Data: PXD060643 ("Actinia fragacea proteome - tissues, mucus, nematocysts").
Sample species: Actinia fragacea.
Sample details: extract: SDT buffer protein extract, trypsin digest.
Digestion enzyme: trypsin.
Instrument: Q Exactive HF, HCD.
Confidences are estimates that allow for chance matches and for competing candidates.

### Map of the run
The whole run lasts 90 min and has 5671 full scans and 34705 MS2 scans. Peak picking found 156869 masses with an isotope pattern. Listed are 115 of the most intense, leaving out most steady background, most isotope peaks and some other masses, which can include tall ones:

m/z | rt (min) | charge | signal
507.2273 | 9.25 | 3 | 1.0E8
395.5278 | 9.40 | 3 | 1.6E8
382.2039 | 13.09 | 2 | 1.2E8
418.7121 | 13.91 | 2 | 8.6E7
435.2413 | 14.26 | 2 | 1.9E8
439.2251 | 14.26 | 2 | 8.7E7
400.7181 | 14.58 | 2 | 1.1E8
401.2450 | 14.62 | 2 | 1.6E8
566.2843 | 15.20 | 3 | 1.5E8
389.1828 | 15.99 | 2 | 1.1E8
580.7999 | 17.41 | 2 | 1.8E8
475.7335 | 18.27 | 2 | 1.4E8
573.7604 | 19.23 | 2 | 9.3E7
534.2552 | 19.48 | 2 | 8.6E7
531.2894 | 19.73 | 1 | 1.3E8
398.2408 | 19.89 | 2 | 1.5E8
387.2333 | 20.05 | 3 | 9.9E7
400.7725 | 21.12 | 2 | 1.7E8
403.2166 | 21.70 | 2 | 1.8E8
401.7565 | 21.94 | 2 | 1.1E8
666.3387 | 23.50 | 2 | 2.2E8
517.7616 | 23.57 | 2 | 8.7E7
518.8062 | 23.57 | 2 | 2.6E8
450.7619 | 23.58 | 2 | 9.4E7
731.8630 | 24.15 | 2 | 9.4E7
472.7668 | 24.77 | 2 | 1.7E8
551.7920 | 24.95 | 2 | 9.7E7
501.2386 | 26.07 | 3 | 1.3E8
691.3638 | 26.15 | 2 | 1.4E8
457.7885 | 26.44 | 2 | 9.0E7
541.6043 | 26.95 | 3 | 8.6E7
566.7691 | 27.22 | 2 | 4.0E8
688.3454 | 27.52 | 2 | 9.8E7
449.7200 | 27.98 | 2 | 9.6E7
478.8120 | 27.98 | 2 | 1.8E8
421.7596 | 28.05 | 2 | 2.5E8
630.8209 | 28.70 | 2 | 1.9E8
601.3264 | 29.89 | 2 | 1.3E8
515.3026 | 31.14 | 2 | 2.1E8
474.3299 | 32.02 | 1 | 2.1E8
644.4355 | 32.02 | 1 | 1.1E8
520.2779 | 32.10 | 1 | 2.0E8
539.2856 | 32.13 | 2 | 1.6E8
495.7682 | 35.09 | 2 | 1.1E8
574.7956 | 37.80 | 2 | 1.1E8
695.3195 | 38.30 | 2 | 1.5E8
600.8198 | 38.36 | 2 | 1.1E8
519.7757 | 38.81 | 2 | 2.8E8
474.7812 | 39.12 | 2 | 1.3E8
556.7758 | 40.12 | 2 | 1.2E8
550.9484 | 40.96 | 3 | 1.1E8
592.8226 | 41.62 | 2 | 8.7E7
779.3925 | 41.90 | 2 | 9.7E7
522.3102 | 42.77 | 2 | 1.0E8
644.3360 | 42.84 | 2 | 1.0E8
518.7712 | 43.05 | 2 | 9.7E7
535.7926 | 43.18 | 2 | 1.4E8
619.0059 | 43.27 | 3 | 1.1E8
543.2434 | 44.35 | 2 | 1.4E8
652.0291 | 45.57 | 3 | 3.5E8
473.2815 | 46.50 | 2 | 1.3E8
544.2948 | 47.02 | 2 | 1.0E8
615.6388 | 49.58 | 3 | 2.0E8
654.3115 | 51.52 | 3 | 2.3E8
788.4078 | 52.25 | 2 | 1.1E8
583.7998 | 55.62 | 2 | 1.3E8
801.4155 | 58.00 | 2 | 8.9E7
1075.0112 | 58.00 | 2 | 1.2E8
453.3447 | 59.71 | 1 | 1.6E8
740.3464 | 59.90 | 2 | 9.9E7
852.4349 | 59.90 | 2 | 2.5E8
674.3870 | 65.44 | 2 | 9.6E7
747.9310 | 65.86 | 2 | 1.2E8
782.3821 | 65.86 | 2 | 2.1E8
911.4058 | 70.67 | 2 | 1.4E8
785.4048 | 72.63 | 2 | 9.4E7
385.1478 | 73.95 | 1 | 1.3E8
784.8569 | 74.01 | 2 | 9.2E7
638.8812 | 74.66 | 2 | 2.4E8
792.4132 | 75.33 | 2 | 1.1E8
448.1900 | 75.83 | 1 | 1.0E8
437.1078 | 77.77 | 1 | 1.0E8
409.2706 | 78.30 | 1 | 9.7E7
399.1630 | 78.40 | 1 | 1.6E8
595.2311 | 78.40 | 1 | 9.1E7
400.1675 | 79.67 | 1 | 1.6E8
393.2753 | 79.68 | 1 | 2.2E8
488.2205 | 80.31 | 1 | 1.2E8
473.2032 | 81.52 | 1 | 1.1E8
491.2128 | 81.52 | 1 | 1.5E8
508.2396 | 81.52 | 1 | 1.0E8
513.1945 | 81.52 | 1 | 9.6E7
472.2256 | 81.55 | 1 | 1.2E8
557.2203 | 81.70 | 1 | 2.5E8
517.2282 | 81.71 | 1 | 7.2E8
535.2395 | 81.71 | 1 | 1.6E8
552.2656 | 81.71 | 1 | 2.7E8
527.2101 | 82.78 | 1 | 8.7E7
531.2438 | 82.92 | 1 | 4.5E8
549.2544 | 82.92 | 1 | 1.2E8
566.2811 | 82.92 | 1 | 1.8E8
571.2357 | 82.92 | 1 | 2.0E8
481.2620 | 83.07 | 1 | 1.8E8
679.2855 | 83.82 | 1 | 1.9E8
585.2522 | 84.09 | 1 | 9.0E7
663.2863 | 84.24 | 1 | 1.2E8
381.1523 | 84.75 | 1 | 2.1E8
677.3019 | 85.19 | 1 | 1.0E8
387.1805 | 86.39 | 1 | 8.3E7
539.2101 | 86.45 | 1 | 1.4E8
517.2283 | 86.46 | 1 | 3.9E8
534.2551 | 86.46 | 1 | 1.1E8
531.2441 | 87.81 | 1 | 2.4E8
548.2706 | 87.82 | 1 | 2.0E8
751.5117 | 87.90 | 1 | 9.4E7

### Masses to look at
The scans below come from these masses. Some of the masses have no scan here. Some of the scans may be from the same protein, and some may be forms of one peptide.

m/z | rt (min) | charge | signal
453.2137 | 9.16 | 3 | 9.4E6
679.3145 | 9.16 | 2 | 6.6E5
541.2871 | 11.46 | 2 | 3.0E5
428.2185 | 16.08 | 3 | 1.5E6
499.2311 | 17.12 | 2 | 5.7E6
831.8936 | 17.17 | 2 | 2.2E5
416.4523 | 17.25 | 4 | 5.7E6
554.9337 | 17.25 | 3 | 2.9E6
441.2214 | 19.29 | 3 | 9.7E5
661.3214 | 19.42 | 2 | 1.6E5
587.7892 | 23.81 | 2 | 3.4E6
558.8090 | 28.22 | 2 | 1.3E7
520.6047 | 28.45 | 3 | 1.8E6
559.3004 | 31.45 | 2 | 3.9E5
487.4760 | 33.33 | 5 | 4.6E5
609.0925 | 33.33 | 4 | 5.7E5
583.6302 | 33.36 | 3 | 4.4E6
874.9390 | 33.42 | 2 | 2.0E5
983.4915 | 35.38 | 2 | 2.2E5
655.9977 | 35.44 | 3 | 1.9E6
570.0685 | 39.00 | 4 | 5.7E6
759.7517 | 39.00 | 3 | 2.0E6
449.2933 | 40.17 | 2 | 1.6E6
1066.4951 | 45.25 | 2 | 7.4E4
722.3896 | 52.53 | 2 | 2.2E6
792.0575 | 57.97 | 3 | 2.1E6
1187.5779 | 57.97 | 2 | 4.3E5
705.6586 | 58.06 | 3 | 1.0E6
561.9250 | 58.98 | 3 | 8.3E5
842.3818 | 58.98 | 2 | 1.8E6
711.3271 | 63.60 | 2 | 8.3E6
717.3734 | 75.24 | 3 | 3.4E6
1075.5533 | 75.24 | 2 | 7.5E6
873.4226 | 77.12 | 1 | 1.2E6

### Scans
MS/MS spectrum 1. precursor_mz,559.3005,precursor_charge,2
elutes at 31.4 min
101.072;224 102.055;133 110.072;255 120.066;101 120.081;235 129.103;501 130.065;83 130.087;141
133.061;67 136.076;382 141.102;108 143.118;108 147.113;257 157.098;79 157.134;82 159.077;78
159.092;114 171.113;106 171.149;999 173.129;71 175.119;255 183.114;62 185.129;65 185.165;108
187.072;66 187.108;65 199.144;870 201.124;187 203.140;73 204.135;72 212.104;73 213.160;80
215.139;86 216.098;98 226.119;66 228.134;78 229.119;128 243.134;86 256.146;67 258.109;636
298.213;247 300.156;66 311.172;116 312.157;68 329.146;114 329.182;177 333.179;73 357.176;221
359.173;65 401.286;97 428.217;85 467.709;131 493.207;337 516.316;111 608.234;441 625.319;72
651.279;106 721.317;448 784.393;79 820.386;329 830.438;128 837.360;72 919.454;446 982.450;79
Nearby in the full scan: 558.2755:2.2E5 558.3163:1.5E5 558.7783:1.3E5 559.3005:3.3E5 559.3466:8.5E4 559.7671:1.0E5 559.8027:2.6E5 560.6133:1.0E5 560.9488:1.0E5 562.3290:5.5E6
Identified fragments: imm E 102.055 | y1-18 129.103 | y1-17 130.087 | y1 147.113 | GE-28 internal 159.077 | a2 171.149 | VI-28 internal 185.165 | GE internal 187.072 | b2 199.144 | IN(+0.98)-28 internal 201.124 | VI internal 213.160 | IN(+0.98) internal 229.119 | b3 298.213 | y3 333.179 | y4 493.207 | y5 608.234 | y6 721.317 | y7 820.386 | y8 919.454
Peptide call: VVVVIN(+0.98)C(+57.02)GEK (very strong, 99%)
Source protein: Spectrin alpha chain, non-erythrocytic 1-like (LOC116308157, A0A6P8J9G7, Actinia tenebrosa)

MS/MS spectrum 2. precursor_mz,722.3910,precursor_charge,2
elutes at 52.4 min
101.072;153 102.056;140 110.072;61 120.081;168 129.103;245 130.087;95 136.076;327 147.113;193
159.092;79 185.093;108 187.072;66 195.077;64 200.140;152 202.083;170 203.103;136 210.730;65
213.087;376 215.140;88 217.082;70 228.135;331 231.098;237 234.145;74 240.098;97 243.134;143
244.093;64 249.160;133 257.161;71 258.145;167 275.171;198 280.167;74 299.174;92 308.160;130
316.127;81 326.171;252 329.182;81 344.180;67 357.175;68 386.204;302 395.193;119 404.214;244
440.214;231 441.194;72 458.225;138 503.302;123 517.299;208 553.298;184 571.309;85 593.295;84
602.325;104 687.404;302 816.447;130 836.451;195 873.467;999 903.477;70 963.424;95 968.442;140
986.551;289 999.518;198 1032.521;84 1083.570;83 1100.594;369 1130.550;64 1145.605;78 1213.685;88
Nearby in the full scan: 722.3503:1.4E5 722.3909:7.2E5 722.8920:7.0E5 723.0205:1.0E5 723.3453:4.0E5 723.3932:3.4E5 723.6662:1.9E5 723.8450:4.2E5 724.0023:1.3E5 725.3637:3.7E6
Identified fragments: imm Q 101.072 | a1 102.056 | y1-18 129.103 | y1-17 130.087 | y1 147.113 | GE internal 187.072 | IN-28 internal 200.140 | a2 203.103 | b2-18 213.087 | TI internal 215.140 | IN internal 228.135 | b2 231.098 | IE internal 243.134 | GEG internal 244.093 | y2-18 257.161 | y2-17 258.145 | y2 275.171 | b3-18 326.171 | TIN internal 329.182 | b3 344.180 | LGEG internal 357.175 | y3-18 386.204 | y3 404.214 | b4-18 440.214 | b4-17 441.194 | b4 458.225 | y4 517.299 | b5-18 553.298 | b5 571.309 | y6 687.404 | y7 816.447 | y8 873.467 | y9 986.551 | y10-17 1083.570 | y10 1100.594 | y11 1213.685
Peptide call: ETINLGEGLIEQK (very strong, 99%)
Source protein: Spectrin alpha chain, non-erythrocytic 1-like (LOC116308157, A0A6P8J9G7, Actinia tenebrosa)

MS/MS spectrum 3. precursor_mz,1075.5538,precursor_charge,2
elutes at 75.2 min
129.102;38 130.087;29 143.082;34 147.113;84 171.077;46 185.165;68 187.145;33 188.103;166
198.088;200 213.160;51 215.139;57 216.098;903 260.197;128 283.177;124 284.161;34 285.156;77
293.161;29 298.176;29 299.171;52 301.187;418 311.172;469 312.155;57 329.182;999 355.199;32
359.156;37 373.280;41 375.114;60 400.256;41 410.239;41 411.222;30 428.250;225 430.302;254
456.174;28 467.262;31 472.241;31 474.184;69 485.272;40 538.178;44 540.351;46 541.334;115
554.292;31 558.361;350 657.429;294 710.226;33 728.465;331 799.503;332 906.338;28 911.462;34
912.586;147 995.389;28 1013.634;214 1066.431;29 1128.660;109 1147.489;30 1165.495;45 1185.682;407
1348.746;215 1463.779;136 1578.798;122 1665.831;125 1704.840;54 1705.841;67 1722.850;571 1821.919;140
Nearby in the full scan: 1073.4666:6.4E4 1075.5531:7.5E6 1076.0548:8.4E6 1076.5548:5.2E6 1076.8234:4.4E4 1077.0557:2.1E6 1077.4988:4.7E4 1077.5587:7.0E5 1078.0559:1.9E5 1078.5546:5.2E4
Identified fragments: y1-18 129.102 | y1-17 130.087 | AA internal 143.082 | y1 147.113 | LV-28 internal 185.165 | TL-28 internal 187.145 | a2 188.103 | b2-18 198.088 | LV internal 213.160 | TL internal 215.139 | b2 216.098 | y2 260.197 | VQG internal 285.156 | AVQ internal 299.171 | a3 301.187 | b3-18 311.172 | b3-17 312.155 | b3 329.182 | VGSD internal 359.156 | y3 373.280 | GSDD internal 375.114 | a4 400.256 | b4-18 410.239 | b4-17 411.222 | b4 428.250 | y4 430.302 | b5-18 467.262 | b5 485.272 | y5-17 541.334 | b6-18 554.292 | y5 558.361 | y6 657.429 | y7 728.465 | y8 799.503 | y18^2 911.462 | y9 912.586 | y10 1013.634 | y11 1128.660 | y12 1185.682 | y13 1348.746 | y14 1463.779 | y15 1578.798 | y16 1665.831 | y17-18 1704.840 | y17-18+i 1705.841 | y17 1722.850 | y18 1821.919
Peptide call: NTLVGSDDYGDTLAAVQGLLK (very strong, 99%)
Source protein: Spectrin alpha chain, non-erythrocytic 1-like (LOC116308157, A0A6P8J9G7, Actinia tenebrosa)

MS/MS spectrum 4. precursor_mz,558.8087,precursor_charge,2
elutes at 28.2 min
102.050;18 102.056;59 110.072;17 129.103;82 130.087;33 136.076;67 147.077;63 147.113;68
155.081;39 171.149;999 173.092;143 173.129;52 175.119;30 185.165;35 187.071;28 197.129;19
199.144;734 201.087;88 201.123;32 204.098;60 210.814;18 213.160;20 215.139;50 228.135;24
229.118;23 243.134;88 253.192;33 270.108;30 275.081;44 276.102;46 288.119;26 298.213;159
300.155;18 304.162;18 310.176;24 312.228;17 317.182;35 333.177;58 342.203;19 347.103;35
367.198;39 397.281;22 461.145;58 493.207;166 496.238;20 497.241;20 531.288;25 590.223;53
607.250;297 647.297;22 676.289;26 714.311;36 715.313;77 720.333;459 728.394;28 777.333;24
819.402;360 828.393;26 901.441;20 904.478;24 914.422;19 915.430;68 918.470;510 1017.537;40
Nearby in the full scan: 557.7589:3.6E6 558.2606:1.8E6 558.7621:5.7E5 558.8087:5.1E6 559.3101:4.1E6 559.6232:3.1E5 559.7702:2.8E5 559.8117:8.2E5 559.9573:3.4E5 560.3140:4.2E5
Against scan 1, the neutral mass is about 0.98 Da lighter. The peaks in common include scan 1's b2, b3, y1, y3 and y4. Shifted by that mass: that scan's y5 to 607.250, y6 to 720.333, y7 to 819.402, y8 to 918.470.
Identified fragments: imm E 102.056 | y1-18 129.103 | y1-17 130.087 | y1 147.113 | a2 171.149 | VI-28 internal 185.165 | GE internal 187.071 | b2 199.144 | VI internal 213.160 | IN internal 228.135 | NC(+57.02) internal 275.081 | b3 298.213 | VVI internal 312.228 | y3 333.177 | C(+57.02)GE internal 347.103 | b4 397.281 | NC(+57.02)GE internal 461.145 | y4 493.207 | y5-17 590.223 | y5 607.250 | y6 720.333 | y7 819.402 | y8-17 901.441 | y8 918.470 | y9 1017.537
Peptide call: VVVVINC(+57.02)GEK (very strong, 99%)
Source protein: Spectrin alpha chain, non-erythrocytic 1-like (LOC116308157, A0A6P8J9G7, Actinia tenebrosa)

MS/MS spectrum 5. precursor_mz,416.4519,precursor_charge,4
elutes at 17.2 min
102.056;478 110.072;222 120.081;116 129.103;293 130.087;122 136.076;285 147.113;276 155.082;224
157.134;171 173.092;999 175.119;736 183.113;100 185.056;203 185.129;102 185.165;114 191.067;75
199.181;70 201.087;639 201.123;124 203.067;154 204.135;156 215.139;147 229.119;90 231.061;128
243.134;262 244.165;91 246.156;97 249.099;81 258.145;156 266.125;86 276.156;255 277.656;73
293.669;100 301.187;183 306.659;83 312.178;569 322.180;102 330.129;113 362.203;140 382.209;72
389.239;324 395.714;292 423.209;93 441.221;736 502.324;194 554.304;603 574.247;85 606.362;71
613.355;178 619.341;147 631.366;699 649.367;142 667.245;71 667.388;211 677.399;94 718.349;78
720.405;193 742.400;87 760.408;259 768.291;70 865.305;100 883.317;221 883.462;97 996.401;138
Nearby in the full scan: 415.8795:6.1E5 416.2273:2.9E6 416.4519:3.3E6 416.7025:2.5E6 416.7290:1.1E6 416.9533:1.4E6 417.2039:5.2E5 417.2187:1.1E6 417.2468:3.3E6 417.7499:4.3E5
Identified fragments: imm E 102.056 | imm H 110.072 | y1 175.119 | a2 201.123 | b2 229.119 | y4^2 277.656 | y2 312.178 | y3-18 423.209 | y3 441.221 | y4 554.304 | y5 667.388 | y7 883.462 | b9 996.401
Peptide call: IDDGNHQSELIEHR (very strong, 99%)
Source protein: Spectrin alpha chain, non-erythrocytic 1-like (LOC116308157, A0A6P8J9G7, Actinia tenebrosa)

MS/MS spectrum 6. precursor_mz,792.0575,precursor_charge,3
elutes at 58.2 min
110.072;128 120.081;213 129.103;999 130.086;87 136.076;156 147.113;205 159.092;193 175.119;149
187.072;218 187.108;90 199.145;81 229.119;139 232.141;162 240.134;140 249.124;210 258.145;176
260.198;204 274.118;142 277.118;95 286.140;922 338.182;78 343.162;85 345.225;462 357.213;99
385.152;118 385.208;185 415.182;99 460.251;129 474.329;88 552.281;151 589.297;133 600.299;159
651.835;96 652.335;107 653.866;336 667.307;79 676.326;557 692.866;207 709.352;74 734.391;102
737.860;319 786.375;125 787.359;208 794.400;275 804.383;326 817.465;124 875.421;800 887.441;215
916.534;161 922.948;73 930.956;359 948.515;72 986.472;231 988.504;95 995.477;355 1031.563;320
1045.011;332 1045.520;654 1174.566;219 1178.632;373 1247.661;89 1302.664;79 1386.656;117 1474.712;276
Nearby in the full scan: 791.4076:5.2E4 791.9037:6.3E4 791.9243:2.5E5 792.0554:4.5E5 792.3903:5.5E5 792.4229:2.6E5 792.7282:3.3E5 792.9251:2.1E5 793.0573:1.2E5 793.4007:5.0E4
Identified fragments: imm W 159.092 | y1 175.119 | b2 187.072 | VV internal 199.145 | VE internal 229.119 | y2 232.141 | a3 258.145 | SW internal 274.118 | b3 286.140 | y3 345.225 | a4 357.213 | b4 385.208 | EDIG internal 415.182 | y4 460.251 | y5 589.297 | y12^2 651.835 | y12^2+i 652.335 | y6 676.326 | y13^2 709.352 | y14^2 737.860 | parent-17^3 786.375 | b7 787.359 | y15^2 794.400 | y7 804.383 | y8 875.421 | y16^2 887.441 | y17^2 930.956 | y18-18^2 986.472 | y9 988.504 | y18^2 995.477 | y19^2 1045.011 | y10 1045.520 | y11 1174.566 | y12 1302.664 | b13 1386.656 | y14 1474.712
Peptide call: ADVVESWIGDKEGIAQSEDIGR (very strong, 99%)
Source protein: Spectrin alpha chain, non-erythrocytic 1-like (LOC116308157, A0A6P8J9G7, Actinia tenebrosa)

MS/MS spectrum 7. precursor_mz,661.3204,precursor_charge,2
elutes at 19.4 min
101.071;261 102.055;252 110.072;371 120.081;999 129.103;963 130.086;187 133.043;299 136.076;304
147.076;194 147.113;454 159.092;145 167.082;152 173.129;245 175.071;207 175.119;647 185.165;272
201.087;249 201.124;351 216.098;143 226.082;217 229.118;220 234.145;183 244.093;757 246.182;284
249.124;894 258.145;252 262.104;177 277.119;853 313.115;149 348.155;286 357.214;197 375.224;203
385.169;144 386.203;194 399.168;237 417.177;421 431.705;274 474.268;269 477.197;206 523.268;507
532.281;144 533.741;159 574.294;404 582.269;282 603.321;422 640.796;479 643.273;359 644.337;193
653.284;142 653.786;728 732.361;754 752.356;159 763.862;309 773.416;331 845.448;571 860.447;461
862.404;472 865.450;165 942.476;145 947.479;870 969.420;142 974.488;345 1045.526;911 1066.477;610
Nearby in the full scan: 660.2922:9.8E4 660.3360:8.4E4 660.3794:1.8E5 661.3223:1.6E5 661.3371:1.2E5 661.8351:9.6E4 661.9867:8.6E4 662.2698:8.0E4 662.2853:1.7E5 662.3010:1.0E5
Identified fragments: imm E 102.055 | imm F 120.081 | y1 175.119 | a2 249.124 | b2 277.119 | b3 348.155 | b4 477.197 | y9^2 523.268 | y4 532.281 | y5 603.321 | y6 732.361 | y7 845.448 | y8 974.488 | y9 1045.526
Peptide call: FEAEIEANKDR (very strong, 99%)
Source protein: Spectrin alpha chain, non-erythrocytic 1-like (LOC116308157, A0A6P8J9G7, Actinia tenebrosa)

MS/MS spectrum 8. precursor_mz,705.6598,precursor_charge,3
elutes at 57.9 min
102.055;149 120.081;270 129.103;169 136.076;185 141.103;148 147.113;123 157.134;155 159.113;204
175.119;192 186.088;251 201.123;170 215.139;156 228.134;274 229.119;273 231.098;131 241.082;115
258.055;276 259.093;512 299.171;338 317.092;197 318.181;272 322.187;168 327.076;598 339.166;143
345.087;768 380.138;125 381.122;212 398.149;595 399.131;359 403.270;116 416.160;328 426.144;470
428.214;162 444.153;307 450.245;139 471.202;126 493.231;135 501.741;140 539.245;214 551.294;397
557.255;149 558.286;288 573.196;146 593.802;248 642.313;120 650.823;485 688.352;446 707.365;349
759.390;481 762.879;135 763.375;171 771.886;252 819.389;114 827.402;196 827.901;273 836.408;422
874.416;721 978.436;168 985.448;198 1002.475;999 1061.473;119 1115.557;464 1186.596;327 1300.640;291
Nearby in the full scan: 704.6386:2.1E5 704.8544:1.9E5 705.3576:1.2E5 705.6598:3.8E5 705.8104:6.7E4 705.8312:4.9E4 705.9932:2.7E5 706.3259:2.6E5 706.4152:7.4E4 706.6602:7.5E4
Identified fragments: imm E 102.055 | imm F 120.081 | y1 175.119 | NA internal 186.088 | VE-28 internal 201.123 | IN internal 228.134 | VE internal 229.119 | EE-28 internal 231.098 | EE-18 internal 241.082 | b2 258.055 | EE internal 259.093 | INA internal 299.171 | a3 317.092 | y2 322.187 | b3-18 327.076 | b3 345.087 | a4 416.160 | b4-18 426.144 | EINA internal 428.214 | b4 444.153 | y3 450.245 | y8-17^2 493.231 | y8^2 501.741 | y4 551.294 | y9^2 558.286 | b5 573.196 | y10^2 593.802 | y11-17^2 642.313 | y11^2 650.823 | y5 688.352 | y12^2 707.365 | y6 759.390 | y13-18^2 762.879 | y13-17^2 763.375 | y13^2 771.886 | y14-18^2 827.402 | y14-17^2 827.901 | y14^2 836.408 | y7 874.416 | y8-17 985.448 | y8 1002.475 | y9 1115.557 | y10 1186.596 | y11 1300.640
Peptide call: C(+57.02)N(-17.03)SVEEINALQDAHTQFR (moderate, 75%)
Source protein: Spectrin alpha chain, non-erythrocytic 1-like (LOC116308157, A0A6P8J9G7, Actinia tenebrosa), if the peptide is right

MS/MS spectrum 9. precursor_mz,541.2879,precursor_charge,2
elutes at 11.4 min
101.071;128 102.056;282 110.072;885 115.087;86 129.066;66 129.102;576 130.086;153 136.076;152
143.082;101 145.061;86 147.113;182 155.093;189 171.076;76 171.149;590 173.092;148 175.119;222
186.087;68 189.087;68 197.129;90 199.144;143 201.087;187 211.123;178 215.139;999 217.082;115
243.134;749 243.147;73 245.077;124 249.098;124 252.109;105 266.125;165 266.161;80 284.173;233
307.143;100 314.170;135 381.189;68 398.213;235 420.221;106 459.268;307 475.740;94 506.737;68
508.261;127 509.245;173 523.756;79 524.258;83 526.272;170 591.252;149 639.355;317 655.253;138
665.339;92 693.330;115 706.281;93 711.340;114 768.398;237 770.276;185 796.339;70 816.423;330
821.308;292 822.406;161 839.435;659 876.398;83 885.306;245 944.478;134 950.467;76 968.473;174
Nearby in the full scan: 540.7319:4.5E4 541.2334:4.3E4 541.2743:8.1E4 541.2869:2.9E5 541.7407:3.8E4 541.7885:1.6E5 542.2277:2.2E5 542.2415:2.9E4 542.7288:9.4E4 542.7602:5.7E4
Identified fragments: imm Q 101.071 | imm E 102.056 | imm H 110.072 | y1-18 129.102 | y1-17 130.086 | y1 147.113 | EA-28 internal 173.092 | EA internal 201.087 | a2 215.139 | b2 243.134 | NH internal 252.109 | y2-18 266.161 | y2 284.173 | b3 314.170 | y3-17 381.189 | y3 398.213 | y7^2 420.221 | y8-18^2 475.740 | y4-18 508.261 | y4-17 509.245 | y4 526.272 | y5 639.355 | y6 768.398 | y7-17 822.406 | y7 839.435 | y8-18 950.467 | y8 968.473
Peptide call: LEAEIQNHK (very strong, 99%)
Source protein: Spectrin alpha chain, non-erythrocytic 1-like (LOC116308157, A0A6P8J9G7, Actinia tenebrosa)

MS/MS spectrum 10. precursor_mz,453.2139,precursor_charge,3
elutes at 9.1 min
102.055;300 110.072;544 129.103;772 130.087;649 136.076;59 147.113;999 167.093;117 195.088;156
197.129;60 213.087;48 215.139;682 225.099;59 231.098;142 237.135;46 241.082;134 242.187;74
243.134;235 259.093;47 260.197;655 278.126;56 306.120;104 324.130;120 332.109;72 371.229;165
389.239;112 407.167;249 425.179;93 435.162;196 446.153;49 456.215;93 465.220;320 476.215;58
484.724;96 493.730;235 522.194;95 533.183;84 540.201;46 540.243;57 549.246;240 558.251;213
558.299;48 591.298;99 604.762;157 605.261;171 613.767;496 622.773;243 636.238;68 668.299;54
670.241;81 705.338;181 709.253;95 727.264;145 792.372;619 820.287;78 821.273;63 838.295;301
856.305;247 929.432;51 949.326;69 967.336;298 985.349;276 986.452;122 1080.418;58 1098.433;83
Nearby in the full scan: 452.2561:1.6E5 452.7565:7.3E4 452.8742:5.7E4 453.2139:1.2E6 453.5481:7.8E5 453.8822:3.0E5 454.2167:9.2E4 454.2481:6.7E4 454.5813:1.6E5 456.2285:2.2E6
Identified fragments: imm E 102.055 | imm H 110.072 | y1-18 129.103 | y1-17 130.087 | y1 147.113 | GH-28 internal 167.093 | GH internal 195.088 | a2 215.139 | HS internal 225.099 | EE-28 internal 231.098 | EE-18 internal 241.082 | y2-18 242.187 | b2 243.134 | EE internal 259.093 | y2 260.197 | EGH-18 internal 306.120 | EGH internal 324.130 | SDE internal 332.109 | y3-18 371.229 | y3 389.239 | NSDE internal 446.153 | y8-18^2 456.215 | y8^2 465.220 | y9-18^2 484.724 | y9^2 493.730 | y10-18^2 549.246 | y10^2 558.251 | y5 591.298 | y11-18^2 613.767 | y11^2 622.773 | y6 705.338 | y7 792.372 | y8 929.432 | y9 986.452 | b10-18 1080.418 | b10 1098.433
Peptide call: IEEGHSNSDEIK (very strong, 99%)
Source protein: Spectrin alpha chain, non-erythrocytic 1-like (LOC116308157, A0A6P8J9G7, Actinia tenebrosa)

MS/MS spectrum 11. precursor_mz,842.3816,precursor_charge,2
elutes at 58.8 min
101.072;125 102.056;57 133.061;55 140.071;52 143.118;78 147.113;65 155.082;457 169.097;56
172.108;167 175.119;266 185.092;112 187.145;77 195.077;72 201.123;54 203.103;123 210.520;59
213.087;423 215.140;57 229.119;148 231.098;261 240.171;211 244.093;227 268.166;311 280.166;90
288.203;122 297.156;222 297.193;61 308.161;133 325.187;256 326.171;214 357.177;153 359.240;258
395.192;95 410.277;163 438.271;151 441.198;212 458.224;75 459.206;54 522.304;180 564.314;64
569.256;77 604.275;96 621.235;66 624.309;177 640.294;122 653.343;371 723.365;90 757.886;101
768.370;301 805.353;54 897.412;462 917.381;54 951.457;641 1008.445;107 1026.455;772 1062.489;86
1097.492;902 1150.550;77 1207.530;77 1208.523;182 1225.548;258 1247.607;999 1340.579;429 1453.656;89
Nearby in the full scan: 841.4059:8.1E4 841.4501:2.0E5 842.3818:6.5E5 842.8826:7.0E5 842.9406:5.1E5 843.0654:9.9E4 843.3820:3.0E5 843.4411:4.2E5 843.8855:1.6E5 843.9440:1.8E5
Identified fragments: imm Q 101.072 | a1 102.056 | y1 175.119 | TL-28 internal 187.145 | LD-28 internal 201.123 | a2 203.103 | b2-18 213.087 | TL internal 215.140 | LD internal 229.119 | b2 231.098 | DQ internal 244.093 | y2 288.203 | b3-18 326.171 | LDQ internal 357.177 | y3 359.240 | b4-18 441.198 | TLDQ internal 458.224 | b4 459.206 | y4 522.304 | b5-18 569.256 | y10-18^2 604.275 | b6-18 640.294 | y5 653.343 | y6 768.370 | y7 897.412 | y8-18 1008.445 | y8 1026.455 | y9 1097.492 | y10-18 1207.530 | y10-17 1208.523 | y10 1225.548 | y11 1340.579 | y12 1453.656
Peptide call: ETLDQAEEDMYALR (very strong, 99%)
Source protein: Spectrin alpha chain, non-erythrocytic 1-like (LOC116308157, A0A6P8J9G7, Actinia tenebrosa)
Apparently also in the isolation window: GIPGIPAQPMGYGDAIK [z=2] - y1 147.113 | b3 268.166 | b4 325.187 | b5 438.271 | y7 723.365 | y9 951.457 | y11 1150.550 | y12 1247.607

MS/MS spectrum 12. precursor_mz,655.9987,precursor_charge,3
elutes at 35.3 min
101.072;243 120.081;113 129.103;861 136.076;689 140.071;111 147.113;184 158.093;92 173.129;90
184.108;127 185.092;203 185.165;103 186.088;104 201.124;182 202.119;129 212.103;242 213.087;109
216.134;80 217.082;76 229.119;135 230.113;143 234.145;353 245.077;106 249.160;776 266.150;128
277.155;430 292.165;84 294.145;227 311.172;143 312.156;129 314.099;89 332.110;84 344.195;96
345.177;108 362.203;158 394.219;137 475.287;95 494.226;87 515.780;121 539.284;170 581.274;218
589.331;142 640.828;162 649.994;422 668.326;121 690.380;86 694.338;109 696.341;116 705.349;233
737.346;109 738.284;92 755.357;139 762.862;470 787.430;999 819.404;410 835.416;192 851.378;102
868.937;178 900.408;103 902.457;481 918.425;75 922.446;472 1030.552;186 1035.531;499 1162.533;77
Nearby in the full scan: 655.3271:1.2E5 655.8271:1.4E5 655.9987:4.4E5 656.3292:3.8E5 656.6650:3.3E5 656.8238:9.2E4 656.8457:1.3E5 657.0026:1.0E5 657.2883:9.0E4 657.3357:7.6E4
Identified fragments: a1 101.072 | y1-18 129.103 | imm Y 136.076 | y1 147.113 | TV-28 internal 173.129 | TV internal 201.124 | a2 202.119 | b2-18 212.103 | b2-17 213.087 | y2-18 216.134 | ES internal 217.082 | LD internal 229.119 | b2 230.113 | y2 234.145 | DE internal 245.077 | YK internal 292.165 | b3-18 311.172 | b3-17 312.156 | DES-18 internal 314.099 | DES internal 332.110 | y3-18 344.195 | y3-17 345.177 | y3 362.203 | y7^2 394.219 | y4 475.287 | SYKD internal 494.226 | y9^2 515.780 | b5-18 539.284 | b10-18^2 581.274 | y5 589.331 | y11^2 640.828 | parent-18^3 649.994 | b6-18 668.326 | y6 690.380 | y12-18^2 696.341 | y12^2 705.349 | b13-18^2 737.346 | b7-18 755.357 | y13^2 762.862 | y7 787.430 | y14^2 819.404 | y15^2 868.937 | y8 902.457 | b8-18 918.425 | y9 1030.552 | b10-17 1162.533
Peptide call: QTVLDESYKDPTNLQSK (very strong, 99%)
Source protein: Spectrin alpha chain, non-erythrocytic 1-like (LOC116308157, A0A6P8J9G7, Actinia tenebrosa)

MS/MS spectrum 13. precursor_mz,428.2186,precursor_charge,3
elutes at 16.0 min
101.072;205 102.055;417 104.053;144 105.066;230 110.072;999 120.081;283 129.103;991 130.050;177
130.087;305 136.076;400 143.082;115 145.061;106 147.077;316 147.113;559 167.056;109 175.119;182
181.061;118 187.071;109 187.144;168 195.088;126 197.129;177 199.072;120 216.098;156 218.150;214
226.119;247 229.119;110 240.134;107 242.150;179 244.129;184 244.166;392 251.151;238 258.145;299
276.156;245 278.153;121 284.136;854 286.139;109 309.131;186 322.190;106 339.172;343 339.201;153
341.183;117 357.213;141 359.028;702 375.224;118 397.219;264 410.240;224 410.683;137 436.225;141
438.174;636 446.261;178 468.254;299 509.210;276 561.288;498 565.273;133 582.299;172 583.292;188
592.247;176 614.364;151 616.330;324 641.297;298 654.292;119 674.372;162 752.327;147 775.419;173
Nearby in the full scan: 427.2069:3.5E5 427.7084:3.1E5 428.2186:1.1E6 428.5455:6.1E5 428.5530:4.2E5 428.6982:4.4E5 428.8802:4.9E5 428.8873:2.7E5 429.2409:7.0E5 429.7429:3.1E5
Identified fragments: imm Q 101.072 | imm E 102.055 | imm H 110.072 | y1-17 130.050 | y1 147.077 | b2-18 226.119 | b2 244.129 | y2 284.136 | ALH internal 322.190 | b3-18 339.201 | b3 357.213 | y3 397.219 | y4 468.254 | y5-17 565.273 | y5 582.299
Peptide call: DKLQESNALHQ (very strong, 99%)
Source protein: Spectrin alpha chain, non-erythrocytic 1-like (LOC116308157, A0A6P8J9G7, Actinia tenebrosa)

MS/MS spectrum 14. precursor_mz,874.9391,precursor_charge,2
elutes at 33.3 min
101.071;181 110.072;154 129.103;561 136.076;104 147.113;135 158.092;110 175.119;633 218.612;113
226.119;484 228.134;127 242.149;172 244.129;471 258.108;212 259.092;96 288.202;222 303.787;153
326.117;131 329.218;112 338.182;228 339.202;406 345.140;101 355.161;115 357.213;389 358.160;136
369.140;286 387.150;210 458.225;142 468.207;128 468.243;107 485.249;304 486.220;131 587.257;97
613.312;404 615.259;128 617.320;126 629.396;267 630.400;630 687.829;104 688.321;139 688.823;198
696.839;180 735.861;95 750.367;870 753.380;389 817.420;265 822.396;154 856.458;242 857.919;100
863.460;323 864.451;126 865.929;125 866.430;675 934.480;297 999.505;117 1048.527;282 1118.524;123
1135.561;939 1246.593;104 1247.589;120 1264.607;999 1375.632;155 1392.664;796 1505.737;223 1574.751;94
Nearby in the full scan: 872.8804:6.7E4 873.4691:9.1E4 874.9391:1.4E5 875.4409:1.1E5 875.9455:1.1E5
Against scan 13, this peptide measures about 466.23 Da heavier. The peaks in common include that scan's b2 and b3. Shifted by that mass: scan 13's y1 to 613.312 (y4 here), y2 to 750.367 (y5 here), y3 to 863.460 (y6 here), y4 to 934.480 (y7 here), y5 to 1048.527 (y8 here).
Identified fragments: imm Q 101.071 | imm H 110.072 | imm Y 136.076 | y1-17 158.092 | y1 175.119 | b2-18 226.119 | LQ internal 242.149 | b2 244.129 | QE internal 258.108 | a3 329.218 | y2 338.182 | b3-18 339.202 | QES internal 345.140 | b3 357.213 | LQES internal 458.225 | b4-17 468.243 | y3 485.249 | y4 613.312 | y11-18^2 687.829 | y11-17^2 688.321 | y11-17^2+i 688.823 | y11^2 696.839 | y5 750.367 | y12^2 753.380 | y13^2 817.420 | y6 863.460 | parent-18^2 865.929 | parent-17^2 866.430 | y7 934.480 | b9 999.505 | y8 1048.527 | y9-17 1118.524 | y9 1135.561 | y10-18 1246.593 | b11-17 1247.589 | b11 1264.607 | y11-17 1375.632 | y11 1392.664 | y12 1505.737 | b13 1574.751
Peptide call: DKLQESNALHQFYR (very strong, 99%)
Source protein: Spectrin alpha chain, non-erythrocytic 1-like (LOC116308157, A0A6P8J9G7, Actinia tenebrosa)

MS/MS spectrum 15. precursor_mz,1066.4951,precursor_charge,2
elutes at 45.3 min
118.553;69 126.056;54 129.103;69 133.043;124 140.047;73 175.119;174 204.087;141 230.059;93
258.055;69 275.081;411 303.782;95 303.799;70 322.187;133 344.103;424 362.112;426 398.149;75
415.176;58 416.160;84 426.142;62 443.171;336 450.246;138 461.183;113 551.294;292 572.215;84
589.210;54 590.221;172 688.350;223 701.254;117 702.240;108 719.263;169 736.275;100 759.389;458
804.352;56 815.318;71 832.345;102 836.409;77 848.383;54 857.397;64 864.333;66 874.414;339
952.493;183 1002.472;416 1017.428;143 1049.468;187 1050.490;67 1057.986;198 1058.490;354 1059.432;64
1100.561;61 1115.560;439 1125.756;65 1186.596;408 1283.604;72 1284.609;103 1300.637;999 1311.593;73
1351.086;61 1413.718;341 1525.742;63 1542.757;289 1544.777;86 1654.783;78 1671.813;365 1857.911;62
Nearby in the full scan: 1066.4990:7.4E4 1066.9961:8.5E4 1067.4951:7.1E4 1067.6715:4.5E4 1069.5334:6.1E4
Identified fragments: a1 133.043 | y1 175.119 | b2-17 258.055 | b2 275.081 | y2 322.187 | b3-18 344.103 | b3 362.112 | b4-18 443.171 | y3 450.246 | b4 461.183 | y4 551.294 | b5-18 572.215 | b5 590.221 | y5 688.350 | b6-18 701.254 | b6-17 702.240 | b6 719.263 | y6 759.389 | a7 804.352 | b7-17 815.318 | b7 832.345 | y14^2 836.409 | y7-17 857.397 | y7 874.414 | y8 1002.472 | b9 1017.428 | parent-17^2 1057.986 | parent-17^2+i 1058.490 | y9 1115.560 | y10 1186.596 | y11-17 1283.604 | y11-17+i 1284.609 | y11 1300.637 | y12 1413.718 | y13-17 1525.742 | y13 1542.757 | y14-17 1654.783 | y14 1671.813 | y16 1857.911
Peptide call: C(+57.02)NSVEEINALQDAHTQFR (very strong, 99%)
Source protein: Spectrin alpha chain, non-erythrocytic 1-like (LOC116308157, A0A6P8J9G7, Actinia tenebrosa)

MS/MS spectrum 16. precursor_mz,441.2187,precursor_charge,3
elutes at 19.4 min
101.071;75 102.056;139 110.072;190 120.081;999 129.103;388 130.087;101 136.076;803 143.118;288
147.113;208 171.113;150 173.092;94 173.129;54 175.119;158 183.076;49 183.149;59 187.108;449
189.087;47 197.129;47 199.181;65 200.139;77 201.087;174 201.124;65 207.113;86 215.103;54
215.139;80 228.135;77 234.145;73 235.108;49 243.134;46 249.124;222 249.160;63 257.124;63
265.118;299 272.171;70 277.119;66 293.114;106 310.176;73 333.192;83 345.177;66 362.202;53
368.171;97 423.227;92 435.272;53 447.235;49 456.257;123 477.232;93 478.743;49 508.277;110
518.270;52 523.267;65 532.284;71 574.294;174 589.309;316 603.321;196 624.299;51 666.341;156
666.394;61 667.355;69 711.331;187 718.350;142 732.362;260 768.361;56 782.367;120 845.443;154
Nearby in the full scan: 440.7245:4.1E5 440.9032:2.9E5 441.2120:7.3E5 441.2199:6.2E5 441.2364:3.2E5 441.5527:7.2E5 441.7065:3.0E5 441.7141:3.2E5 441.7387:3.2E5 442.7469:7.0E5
The same neutral mass as scan 7, at another charge and at about the same time. The peaks in common include scan 7's b2, y1, y4, y5, y6, y7 and y9^2.
Identified fragments: imm E 102.056 | imm F 120.081 | y1 175.119 | a2 249.124 | b2 277.119 | y7^2 423.227 | y8-18^2 478.743 | y9^2 523.267 | y4 532.284 | y5 603.321 | y6 732.362 | y7 845.443
Peptide call: FEAEIEANKDR (very strong, 99%)
Source protein: Spectrin alpha chain, non-erythrocytic 1-like (LOC116308157, A0A6P8J9G7, Actinia tenebrosa)

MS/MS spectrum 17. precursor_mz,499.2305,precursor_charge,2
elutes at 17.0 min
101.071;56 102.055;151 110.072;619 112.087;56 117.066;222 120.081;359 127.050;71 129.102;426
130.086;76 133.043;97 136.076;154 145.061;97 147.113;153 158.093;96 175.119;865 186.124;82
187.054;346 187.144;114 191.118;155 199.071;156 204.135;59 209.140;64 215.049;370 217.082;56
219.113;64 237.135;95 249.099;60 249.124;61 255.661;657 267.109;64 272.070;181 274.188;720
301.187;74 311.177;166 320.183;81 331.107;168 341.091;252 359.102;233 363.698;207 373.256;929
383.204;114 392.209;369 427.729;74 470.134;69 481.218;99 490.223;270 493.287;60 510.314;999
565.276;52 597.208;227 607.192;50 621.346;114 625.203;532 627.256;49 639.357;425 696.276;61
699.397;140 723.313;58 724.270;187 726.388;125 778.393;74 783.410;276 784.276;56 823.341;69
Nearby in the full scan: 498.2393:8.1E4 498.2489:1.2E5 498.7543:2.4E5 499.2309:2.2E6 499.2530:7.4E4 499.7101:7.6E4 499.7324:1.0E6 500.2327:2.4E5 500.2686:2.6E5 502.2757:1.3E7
Identified fragments: imm E 102.055 | imm H 110.072 | imm R-17 112.087 | GS-28 internal 117.066 | GS-18 internal 127.050 | GS internal 145.061 | y1-17 158.093 | y1 175.119 | a2 187.054 | SE-18 internal 199.071 | HV-28 internal 209.140 | b2 215.049 | SE internal 217.082 | HV internal 237.135 | EH-18 internal 249.099 | y4^2 255.661 | EH internal 267.109 | b3 272.070 | y2 274.188 | y5-18^2 311.177 | y5^2 320.183 | a4 331.107 | b4-18 341.091 | b4 359.102 | y6^2 363.698 | y3 373.256 | y7-18^2 383.204 | y7^2 392.209 | y8^2 427.729 | b5-18 470.134 | parent-18^2 490.223 | y4-17 493.287 | y4 510.314 | a6 597.208 | b6-18 607.192 | y5-18 621.346 | b6 625.203 | y5 639.357 | a7 696.276 | b7 724.270 | y6 726.388 | y7 783.410 | b8 823.341
Peptide call: C(+39.99)AGSEHVVR (strong, 90%)
Source protein: Spectrin alpha chain, non-erythrocytic 1-like (LOC116308157, A0A6P8J9G7, Actinia tenebrosa)

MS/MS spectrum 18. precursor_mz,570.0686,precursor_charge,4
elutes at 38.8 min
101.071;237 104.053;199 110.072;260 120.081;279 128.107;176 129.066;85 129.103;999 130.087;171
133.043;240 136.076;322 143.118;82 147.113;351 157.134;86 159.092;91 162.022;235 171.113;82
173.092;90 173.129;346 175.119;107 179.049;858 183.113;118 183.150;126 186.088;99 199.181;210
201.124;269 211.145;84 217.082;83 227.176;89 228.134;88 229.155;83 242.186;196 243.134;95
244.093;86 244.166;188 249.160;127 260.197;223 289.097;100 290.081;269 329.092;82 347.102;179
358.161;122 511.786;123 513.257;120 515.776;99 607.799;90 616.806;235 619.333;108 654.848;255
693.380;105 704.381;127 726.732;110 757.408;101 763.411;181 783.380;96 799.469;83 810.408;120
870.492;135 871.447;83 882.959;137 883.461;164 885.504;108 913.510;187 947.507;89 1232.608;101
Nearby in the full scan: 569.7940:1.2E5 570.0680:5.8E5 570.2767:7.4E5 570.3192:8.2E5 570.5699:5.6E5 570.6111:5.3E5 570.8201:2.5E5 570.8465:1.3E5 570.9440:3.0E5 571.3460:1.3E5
Identified fragments: imm Q 101.071 | imm H 110.072 | y1-18 129.103 | y1-17 130.087 | y1 147.113 | a2 173.129 | b2-18 183.113 | b2 201.124 | y2-18 242.186 | a3 244.166 | y2 260.197 | DEL internal 358.161 | y9^2 511.786 | y11^2 619.333 | y12^2 654.848 | y13^2 704.381 | y20^3 726.732 | b7 757.408 | b8 870.492 | y16^2 882.959 | y16^2+i 883.461 | y8 885.504
Peptide call: VTALKDELVASQHEQSPAIIK (very strong, 99%)
Source protein: Spectrin alpha chain, non-erythrocytic 1-like (LOC116308157, A0A6P8J9G7, Actinia tenebrosa)

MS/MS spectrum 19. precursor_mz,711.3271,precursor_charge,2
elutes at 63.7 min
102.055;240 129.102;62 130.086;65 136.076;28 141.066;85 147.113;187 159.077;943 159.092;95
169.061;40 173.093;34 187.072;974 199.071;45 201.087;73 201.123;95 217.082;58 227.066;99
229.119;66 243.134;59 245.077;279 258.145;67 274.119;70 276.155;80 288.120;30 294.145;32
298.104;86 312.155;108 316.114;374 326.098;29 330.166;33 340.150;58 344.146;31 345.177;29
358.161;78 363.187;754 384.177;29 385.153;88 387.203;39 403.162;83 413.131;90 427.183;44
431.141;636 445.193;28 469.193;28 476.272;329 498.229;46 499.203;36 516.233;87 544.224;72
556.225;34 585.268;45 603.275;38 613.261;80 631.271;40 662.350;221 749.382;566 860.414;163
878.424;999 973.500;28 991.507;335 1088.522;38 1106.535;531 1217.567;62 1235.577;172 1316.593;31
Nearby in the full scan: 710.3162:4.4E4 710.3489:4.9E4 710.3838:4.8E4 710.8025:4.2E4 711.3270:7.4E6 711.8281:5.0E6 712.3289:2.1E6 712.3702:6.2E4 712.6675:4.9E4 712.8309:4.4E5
Identified fragments: imm E 102.055 | y1-18 129.102 | y1-17 130.086 | y1 147.113 | a2 159.077 | imm W 159.092 | b2-18 169.061 | AE-28 internal 173.093 | b2 187.072 | ES-18 internal 199.071 | AE internal 201.087 | IS internal 201.123 | ES internal 217.082 | ED-18 internal 227.066 | DI internal 229.119 | IE internal 243.134 | ED internal 245.077 | y2-18 258.145 | SW internal 274.119 | y2 276.155 | a3 288.120 | b3-18 298.104 | IES-18 internal 312.155 | b3 316.114 | IES internal 330.166 | EDI-18 internal 340.150 | y3-18 345.177 | EDI internal 358.161 | y3 363.187 | ESW-18 internal 385.153 | SWI internal 387.203 | ESW internal 403.162 | b4-18 413.131 | b4 431.141 | DIES internal 445.193 | y4 476.272 | a5 516.233 | b5 544.224 | y5 662.350 | y6 749.382 | y7-18 860.414 | y7 878.424 | y8-18 973.500 | y8 991.507 | y9-18 1088.522 | y9 1106.535 | y10-18 1217.567 | y10 1235.577
Peptide call: DAEDIESWISEK (very strong, 99%)
Source protein: Spectrin alpha chain, non-erythrocytic 1-like (LOC116308157, A0A6P8J9G7, Actinia tenebrosa)

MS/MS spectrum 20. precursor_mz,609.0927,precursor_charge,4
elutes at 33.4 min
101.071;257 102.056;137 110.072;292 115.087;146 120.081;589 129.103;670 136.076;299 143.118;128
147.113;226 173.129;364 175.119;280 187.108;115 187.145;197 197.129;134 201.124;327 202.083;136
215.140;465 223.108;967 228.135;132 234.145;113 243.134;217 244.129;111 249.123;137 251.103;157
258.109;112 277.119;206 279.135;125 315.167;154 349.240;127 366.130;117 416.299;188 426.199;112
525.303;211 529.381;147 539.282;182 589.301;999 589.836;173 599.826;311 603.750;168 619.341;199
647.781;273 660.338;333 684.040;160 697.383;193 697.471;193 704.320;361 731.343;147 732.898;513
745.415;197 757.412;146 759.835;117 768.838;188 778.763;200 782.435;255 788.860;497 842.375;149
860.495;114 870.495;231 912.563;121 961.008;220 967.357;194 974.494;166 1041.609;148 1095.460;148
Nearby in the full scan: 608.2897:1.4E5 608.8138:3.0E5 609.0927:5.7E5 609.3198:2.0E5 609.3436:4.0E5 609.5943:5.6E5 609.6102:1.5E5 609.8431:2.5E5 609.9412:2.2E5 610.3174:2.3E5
Compared with scan 18, the neutral mass is about 156.10 Da heavier. Shared peaks include that scan's b2, b7 and b8. Shifted by that mass, divided by the ion's charge: scan 18's y2 to 416.299 (y3 here), y8 to 1041.609 (y9 here), y9^2 to 589.836 (y10^2 here), y11^2 to 697.383 (y12^2 here), y12^2 to 732.898 (y13^2 here).
Identified fragments: imm Q 101.071 | imm E 102.056 | imm H 110.072 | a2 173.129 | y1 175.119 | b2 201.124 | y6^2 349.240 | y3 416.299 | y4 529.381 | y10^2 589.836 | b12-18^2 619.341 | y12^2 697.383 | y6 697.471 | y13^2 732.898 | b7 757.412 | y21^3 778.763 | y14^2 782.435 | b8 870.495 | y8 912.563 | y17^2 961.008 | y9 1041.609
Peptide call: VTALKDELVASQHEQSPAIIKR (very strong, 99%)
Source protein: Spectrin alpha chain, non-erythrocytic 1-like (LOC116308157, A0A6P8J9G7, Actinia tenebrosa)

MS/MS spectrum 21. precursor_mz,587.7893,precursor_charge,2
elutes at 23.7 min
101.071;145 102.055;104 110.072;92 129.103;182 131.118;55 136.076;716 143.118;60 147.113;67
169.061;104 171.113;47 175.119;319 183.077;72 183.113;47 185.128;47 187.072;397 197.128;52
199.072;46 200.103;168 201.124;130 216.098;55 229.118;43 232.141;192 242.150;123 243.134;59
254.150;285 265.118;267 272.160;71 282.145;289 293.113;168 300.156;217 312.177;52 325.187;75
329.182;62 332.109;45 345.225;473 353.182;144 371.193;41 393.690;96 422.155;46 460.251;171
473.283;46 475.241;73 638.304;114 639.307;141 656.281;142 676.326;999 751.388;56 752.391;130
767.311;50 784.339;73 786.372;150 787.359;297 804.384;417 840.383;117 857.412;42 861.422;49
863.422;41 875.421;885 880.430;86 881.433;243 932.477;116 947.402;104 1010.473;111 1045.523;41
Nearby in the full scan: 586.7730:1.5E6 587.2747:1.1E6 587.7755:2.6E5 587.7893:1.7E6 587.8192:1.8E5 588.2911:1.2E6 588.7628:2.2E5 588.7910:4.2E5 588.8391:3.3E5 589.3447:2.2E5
Relative to scan 6, this peptide measures about 1199.59 Da lighter. The peaks in common include scan 6's y1, y2, y3, y4, y6, y7, y8 and y10. Shifted by that mass: that scan's b13 to 187.072 (b2 here).
Identified fragments: imm Q 101.071 | a1 102.055 | GI-28 internal 143.118 | b2-18 169.061 | GI internal 171.113 | y1 175.119 | IA internal 185.128 | b2 187.072 | AQ internal 200.103 | DI-28 internal 201.124 | QS internal 216.098 | DI internal 229.118 | y2 232.141 | GIA internal 242.150 | a3 272.160 | b3-18 282.145 | b3 300.156 | SED internal 332.109 | y3 345.225 | b4-18 353.182 | b4 371.193 | y7-18^2 393.690 | y4 460.251 | y6 676.326 | y7-18 786.372 | y7-17 787.359 | y7 804.384 | y8-18 857.412 | y8 875.421 | y10 1045.523
Peptide call: EGIAQSEDIGR (very strong, 99%)
Source protein: Spectrin alpha chain, non-erythrocytic 1-like (LOC116308157, A0A6P8J9G7, Actinia tenebrosa)

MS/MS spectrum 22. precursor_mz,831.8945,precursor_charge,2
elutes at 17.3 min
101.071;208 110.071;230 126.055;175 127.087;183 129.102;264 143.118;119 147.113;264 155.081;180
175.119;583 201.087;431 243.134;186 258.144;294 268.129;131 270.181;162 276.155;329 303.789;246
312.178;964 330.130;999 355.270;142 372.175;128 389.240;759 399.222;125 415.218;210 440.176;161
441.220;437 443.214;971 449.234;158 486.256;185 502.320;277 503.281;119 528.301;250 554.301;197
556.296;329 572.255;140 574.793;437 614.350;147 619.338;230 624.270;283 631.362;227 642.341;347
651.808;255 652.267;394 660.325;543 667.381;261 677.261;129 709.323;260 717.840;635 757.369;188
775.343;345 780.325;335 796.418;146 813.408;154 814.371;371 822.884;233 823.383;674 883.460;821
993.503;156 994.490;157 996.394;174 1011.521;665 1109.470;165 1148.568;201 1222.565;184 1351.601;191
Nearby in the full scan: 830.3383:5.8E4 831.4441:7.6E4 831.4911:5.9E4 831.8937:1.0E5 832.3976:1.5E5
Same neutral mass as scan 5, in a different charge state and at about the same time. The peaks in common include that scan's b9, y1, y2, y3, y4, y5 and y7.
Identified fragments: imm Q 101.071 | imm H 110.071 | y1 175.119 | EL internal 243.134 | y2 312.178 | y3 441.220 | y4 554.301 | y9^2 574.793 | a6 624.270 | y11-17^2 651.808 | b6 652.267 | y11^2 660.325 | y5 667.381 | y12-17^2 709.323 | y12^2 717.840 | y13^2 775.343 | b7 780.325 | y6 796.418 | parent-18^2 822.884 | parent-17^2 823.383 | y7 883.460 | y8-18 993.503 | y8-17 994.490 | b9 996.394 | y8 1011.521 | b10 1109.470 | y9 1148.568 | b11 1222.565 | b12 1351.601
Peptide call: IDDGNHQSELIEHR (very strong, 99%)
Source protein: Spectrin alpha chain, non-erythrocytic 1-like (LOC116308157, A0A6P8J9G7, Actinia tenebrosa)

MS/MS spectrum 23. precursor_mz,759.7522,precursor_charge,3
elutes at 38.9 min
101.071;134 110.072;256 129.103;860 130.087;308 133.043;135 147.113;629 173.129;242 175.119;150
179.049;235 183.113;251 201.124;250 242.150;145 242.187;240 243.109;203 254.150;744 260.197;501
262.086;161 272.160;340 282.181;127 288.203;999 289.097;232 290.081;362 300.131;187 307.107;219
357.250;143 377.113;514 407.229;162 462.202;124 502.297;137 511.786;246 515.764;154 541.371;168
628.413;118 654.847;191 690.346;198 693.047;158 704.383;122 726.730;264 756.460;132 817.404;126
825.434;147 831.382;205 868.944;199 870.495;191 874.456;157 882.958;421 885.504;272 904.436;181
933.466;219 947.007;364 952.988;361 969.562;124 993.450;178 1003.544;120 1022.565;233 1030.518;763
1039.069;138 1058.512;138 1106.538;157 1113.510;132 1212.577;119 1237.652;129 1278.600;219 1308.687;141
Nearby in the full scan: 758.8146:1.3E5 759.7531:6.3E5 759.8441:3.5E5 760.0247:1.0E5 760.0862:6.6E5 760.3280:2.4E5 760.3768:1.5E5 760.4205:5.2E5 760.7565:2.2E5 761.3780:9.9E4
Same neutral mass as scan 18, in a different charge state and at about the same time. Shared peaks include scan 18's y1, y2, y8, y9^2, y12^2, y13^2, y16^2 and y20^3.
Identified fragments: imm Q 101.071 | imm H 110.072 | y1-18 129.103 | y1-17 130.087 | y1 147.113 | a2 173.129 | b2-18 183.113 | b2 201.124 | y2-18 242.187 | b3-18 254.150 | y2 260.197 | b3 272.160 | PAI internal 282.181 | y9^2 511.786 | y5 541.371 | y12^2 654.847 | y19^3 693.047 | y13^2 704.383 | y20^3 726.730 | y7 756.460 | b15^2 825.434 | b16^2 868.944 | b8 870.495 | y16^2 882.958 | y8 885.504 | y17^2 947.007 | b18^2 952.988 | b9 969.562 | y18^2 1003.544 | y9 1022.565 | y19^2 1039.069 | y11 1237.652 | y12 1308.687
Peptide call: VTALKDELVASQHEQSPAIIK (very strong, 99%)
Source protein: Spectrin alpha chain, non-erythrocytic 1-like (LOC116308157, A0A6P8J9G7, Actinia tenebrosa)

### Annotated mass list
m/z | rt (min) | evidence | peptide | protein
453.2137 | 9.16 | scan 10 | IEEGHSNSDEIK | Spectrin alpha chain, non-erythrocytic 1-like (A0A6P8J9G7)
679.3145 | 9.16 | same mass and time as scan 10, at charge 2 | IEEGHSNSDEIK | Spectrin alpha chain, non-erythrocytic 1-like (A0A6P8J9G7)
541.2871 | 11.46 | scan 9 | LEAEIQNHK | Spectrin alpha chain, non-erythrocytic 1-like (A0A6P8J9G7)
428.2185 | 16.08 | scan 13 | DKLQESNALHQ | Spectrin alpha chain, non-erythrocytic 1-like (A0A6P8J9G7)
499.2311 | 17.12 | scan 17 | C(+39.99)AGSEHVVR | Spectrin alpha chain, non-erythrocytic 1-like (A0A6P8J9G7)
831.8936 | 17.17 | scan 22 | IDDGNHQSELIEHR | Spectrin alpha chain, non-erythrocytic 1-like (A0A6P8J9G7)
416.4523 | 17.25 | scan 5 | IDDGNHQSELIEHR | Spectrin alpha chain, non-erythrocytic 1-like (A0A6P8J9G7)
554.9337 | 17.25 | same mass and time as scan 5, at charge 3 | IDDGNHQSELIEHR | Spectrin alpha chain, non-erythrocytic 1-like (A0A6P8J9G7)
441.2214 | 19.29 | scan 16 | FEAEIEANKDR | Spectrin alpha chain, non-erythrocytic 1-like (A0A6P8J9G7)
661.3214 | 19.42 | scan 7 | FEAEIEANKDR | Spectrin alpha chain, non-erythrocytic 1-like (A0A6P8J9G7)
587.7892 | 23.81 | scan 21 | EGIAQSEDIGR | Spectrin alpha chain, non-erythrocytic 1-like (A0A6P8J9G7)
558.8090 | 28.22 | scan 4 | VVVVINC(+57.02)GEK | Spectrin alpha chain, non-erythrocytic 1-like (A0A6P8J9G7)
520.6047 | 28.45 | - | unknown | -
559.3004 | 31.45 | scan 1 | VVVVIN(+0.98)C(+57.02)GEK | Spectrin alpha chain, non-erythrocytic 1-like (A0A6P8J9G7)
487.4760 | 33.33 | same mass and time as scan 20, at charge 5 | VTALKDELVASQHEQSPAIIKR | Spectrin alpha chain, non-erythrocytic 1-like (A0A6P8J9G7)
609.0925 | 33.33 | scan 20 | VTALKDELVASQHEQSPAIIKR | Spectrin alpha chain, non-erythrocytic 1-like (A0A6P8J9G7)
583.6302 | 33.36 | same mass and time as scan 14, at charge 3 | DKLQESNALHQFYR | Spectrin alpha chain, non-erythrocytic 1-like (A0A6P8J9G7)
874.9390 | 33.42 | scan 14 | DKLQESNALHQFYR | Spectrin alpha chain, non-erythrocytic 1-like (A0A6P8J9G7)
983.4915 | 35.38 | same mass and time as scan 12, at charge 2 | QTVLDESYKDPTNLQSK | Spectrin alpha chain, non-erythrocytic 1-like (A0A6P8J9G7)
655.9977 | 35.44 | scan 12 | QTVLDESYKDPTNLQSK | Spectrin alpha chain, non-erythrocytic 1-like (A0A6P8J9G7)
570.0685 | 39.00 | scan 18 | VTALKDELVASQHEQSPAIIK | Spectrin alpha chain, non-erythrocytic 1-like (A0A6P8J9G7)
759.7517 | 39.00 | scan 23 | VTALKDELVASQHEQSPAIIK | Spectrin alpha chain, non-erythrocytic 1-like (A0A6P8J9G7)
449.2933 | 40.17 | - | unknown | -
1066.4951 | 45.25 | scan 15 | C(+57.02)NSVEEINALQDAHTQFR | Spectrin alpha chain, non-erythrocytic 1-like (A0A6P8J9G7)
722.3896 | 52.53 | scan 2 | ETINLGEGLIEQK | Spectrin alpha chain, non-erythrocytic 1-like (A0A6P8J9G7)
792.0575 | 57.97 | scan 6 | ADVVESWIGDKEGIAQSEDIGR | Spectrin alpha chain, non-erythrocytic 1-like (A0A6P8J9G7)
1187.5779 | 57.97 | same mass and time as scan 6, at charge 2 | ADVVESWIGDKEGIAQSEDIGR | Spectrin alpha chain, non-erythrocytic 1-like (A0A6P8J9G7)
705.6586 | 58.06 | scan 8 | C(+57.02)N(-17.03)SVEEINALQDAHTQFR (uncertain) | Spectrin alpha chain, non-erythrocytic 1-like (A0A6P8J9G7), if the peptide is right
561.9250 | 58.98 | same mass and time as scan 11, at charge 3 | ETLDQAEEDMYALR | Spectrin alpha chain, non-erythrocytic 1-like (A0A6P8J9G7)
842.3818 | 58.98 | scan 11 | ETLDQAEEDMYALR | Spectrin alpha chain, non-erythrocytic 1-like (A0A6P8J9G7)
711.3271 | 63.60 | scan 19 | DAEDIESWISEK | Spectrin alpha chain, non-erythrocytic 1-like (A0A6P8J9G7)
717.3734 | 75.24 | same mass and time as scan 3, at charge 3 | NTLVGSDDYGDTLAAVQGLLK | Spectrin alpha chain, non-erythrocytic 1-like (A0A6P8J9G7)
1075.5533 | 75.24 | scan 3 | NTLVGSDDYGDTLAAVQGLLK | Spectrin alpha chain, non-erythrocytic 1-like (A0A6P8J9G7)
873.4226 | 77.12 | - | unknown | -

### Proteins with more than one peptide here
- Scans 1, 2, 3, 4, 5, 6, 7, 9, 10, 11, 12, 13, 14, 15, 16, 17, 18, 19, 20, 21, 22 and 23: 18 peptides of Spectrin alpha chain, non-erythrocytic 1-like (LOC116308157, A0A6P8J9G7, Actinia tenebrosa). These scans cover residues 1505-1516, 1518-1534, 1541-1551, 1554-1566, 1568-1576, 1704-1717, 1755-1763, 1766-1775, 1777-1788, 1836-1856, 1883-1896, 1931-1952, 1982-2003 and 2066-2097 of its 2414 residues. Scan 8 may belong here too.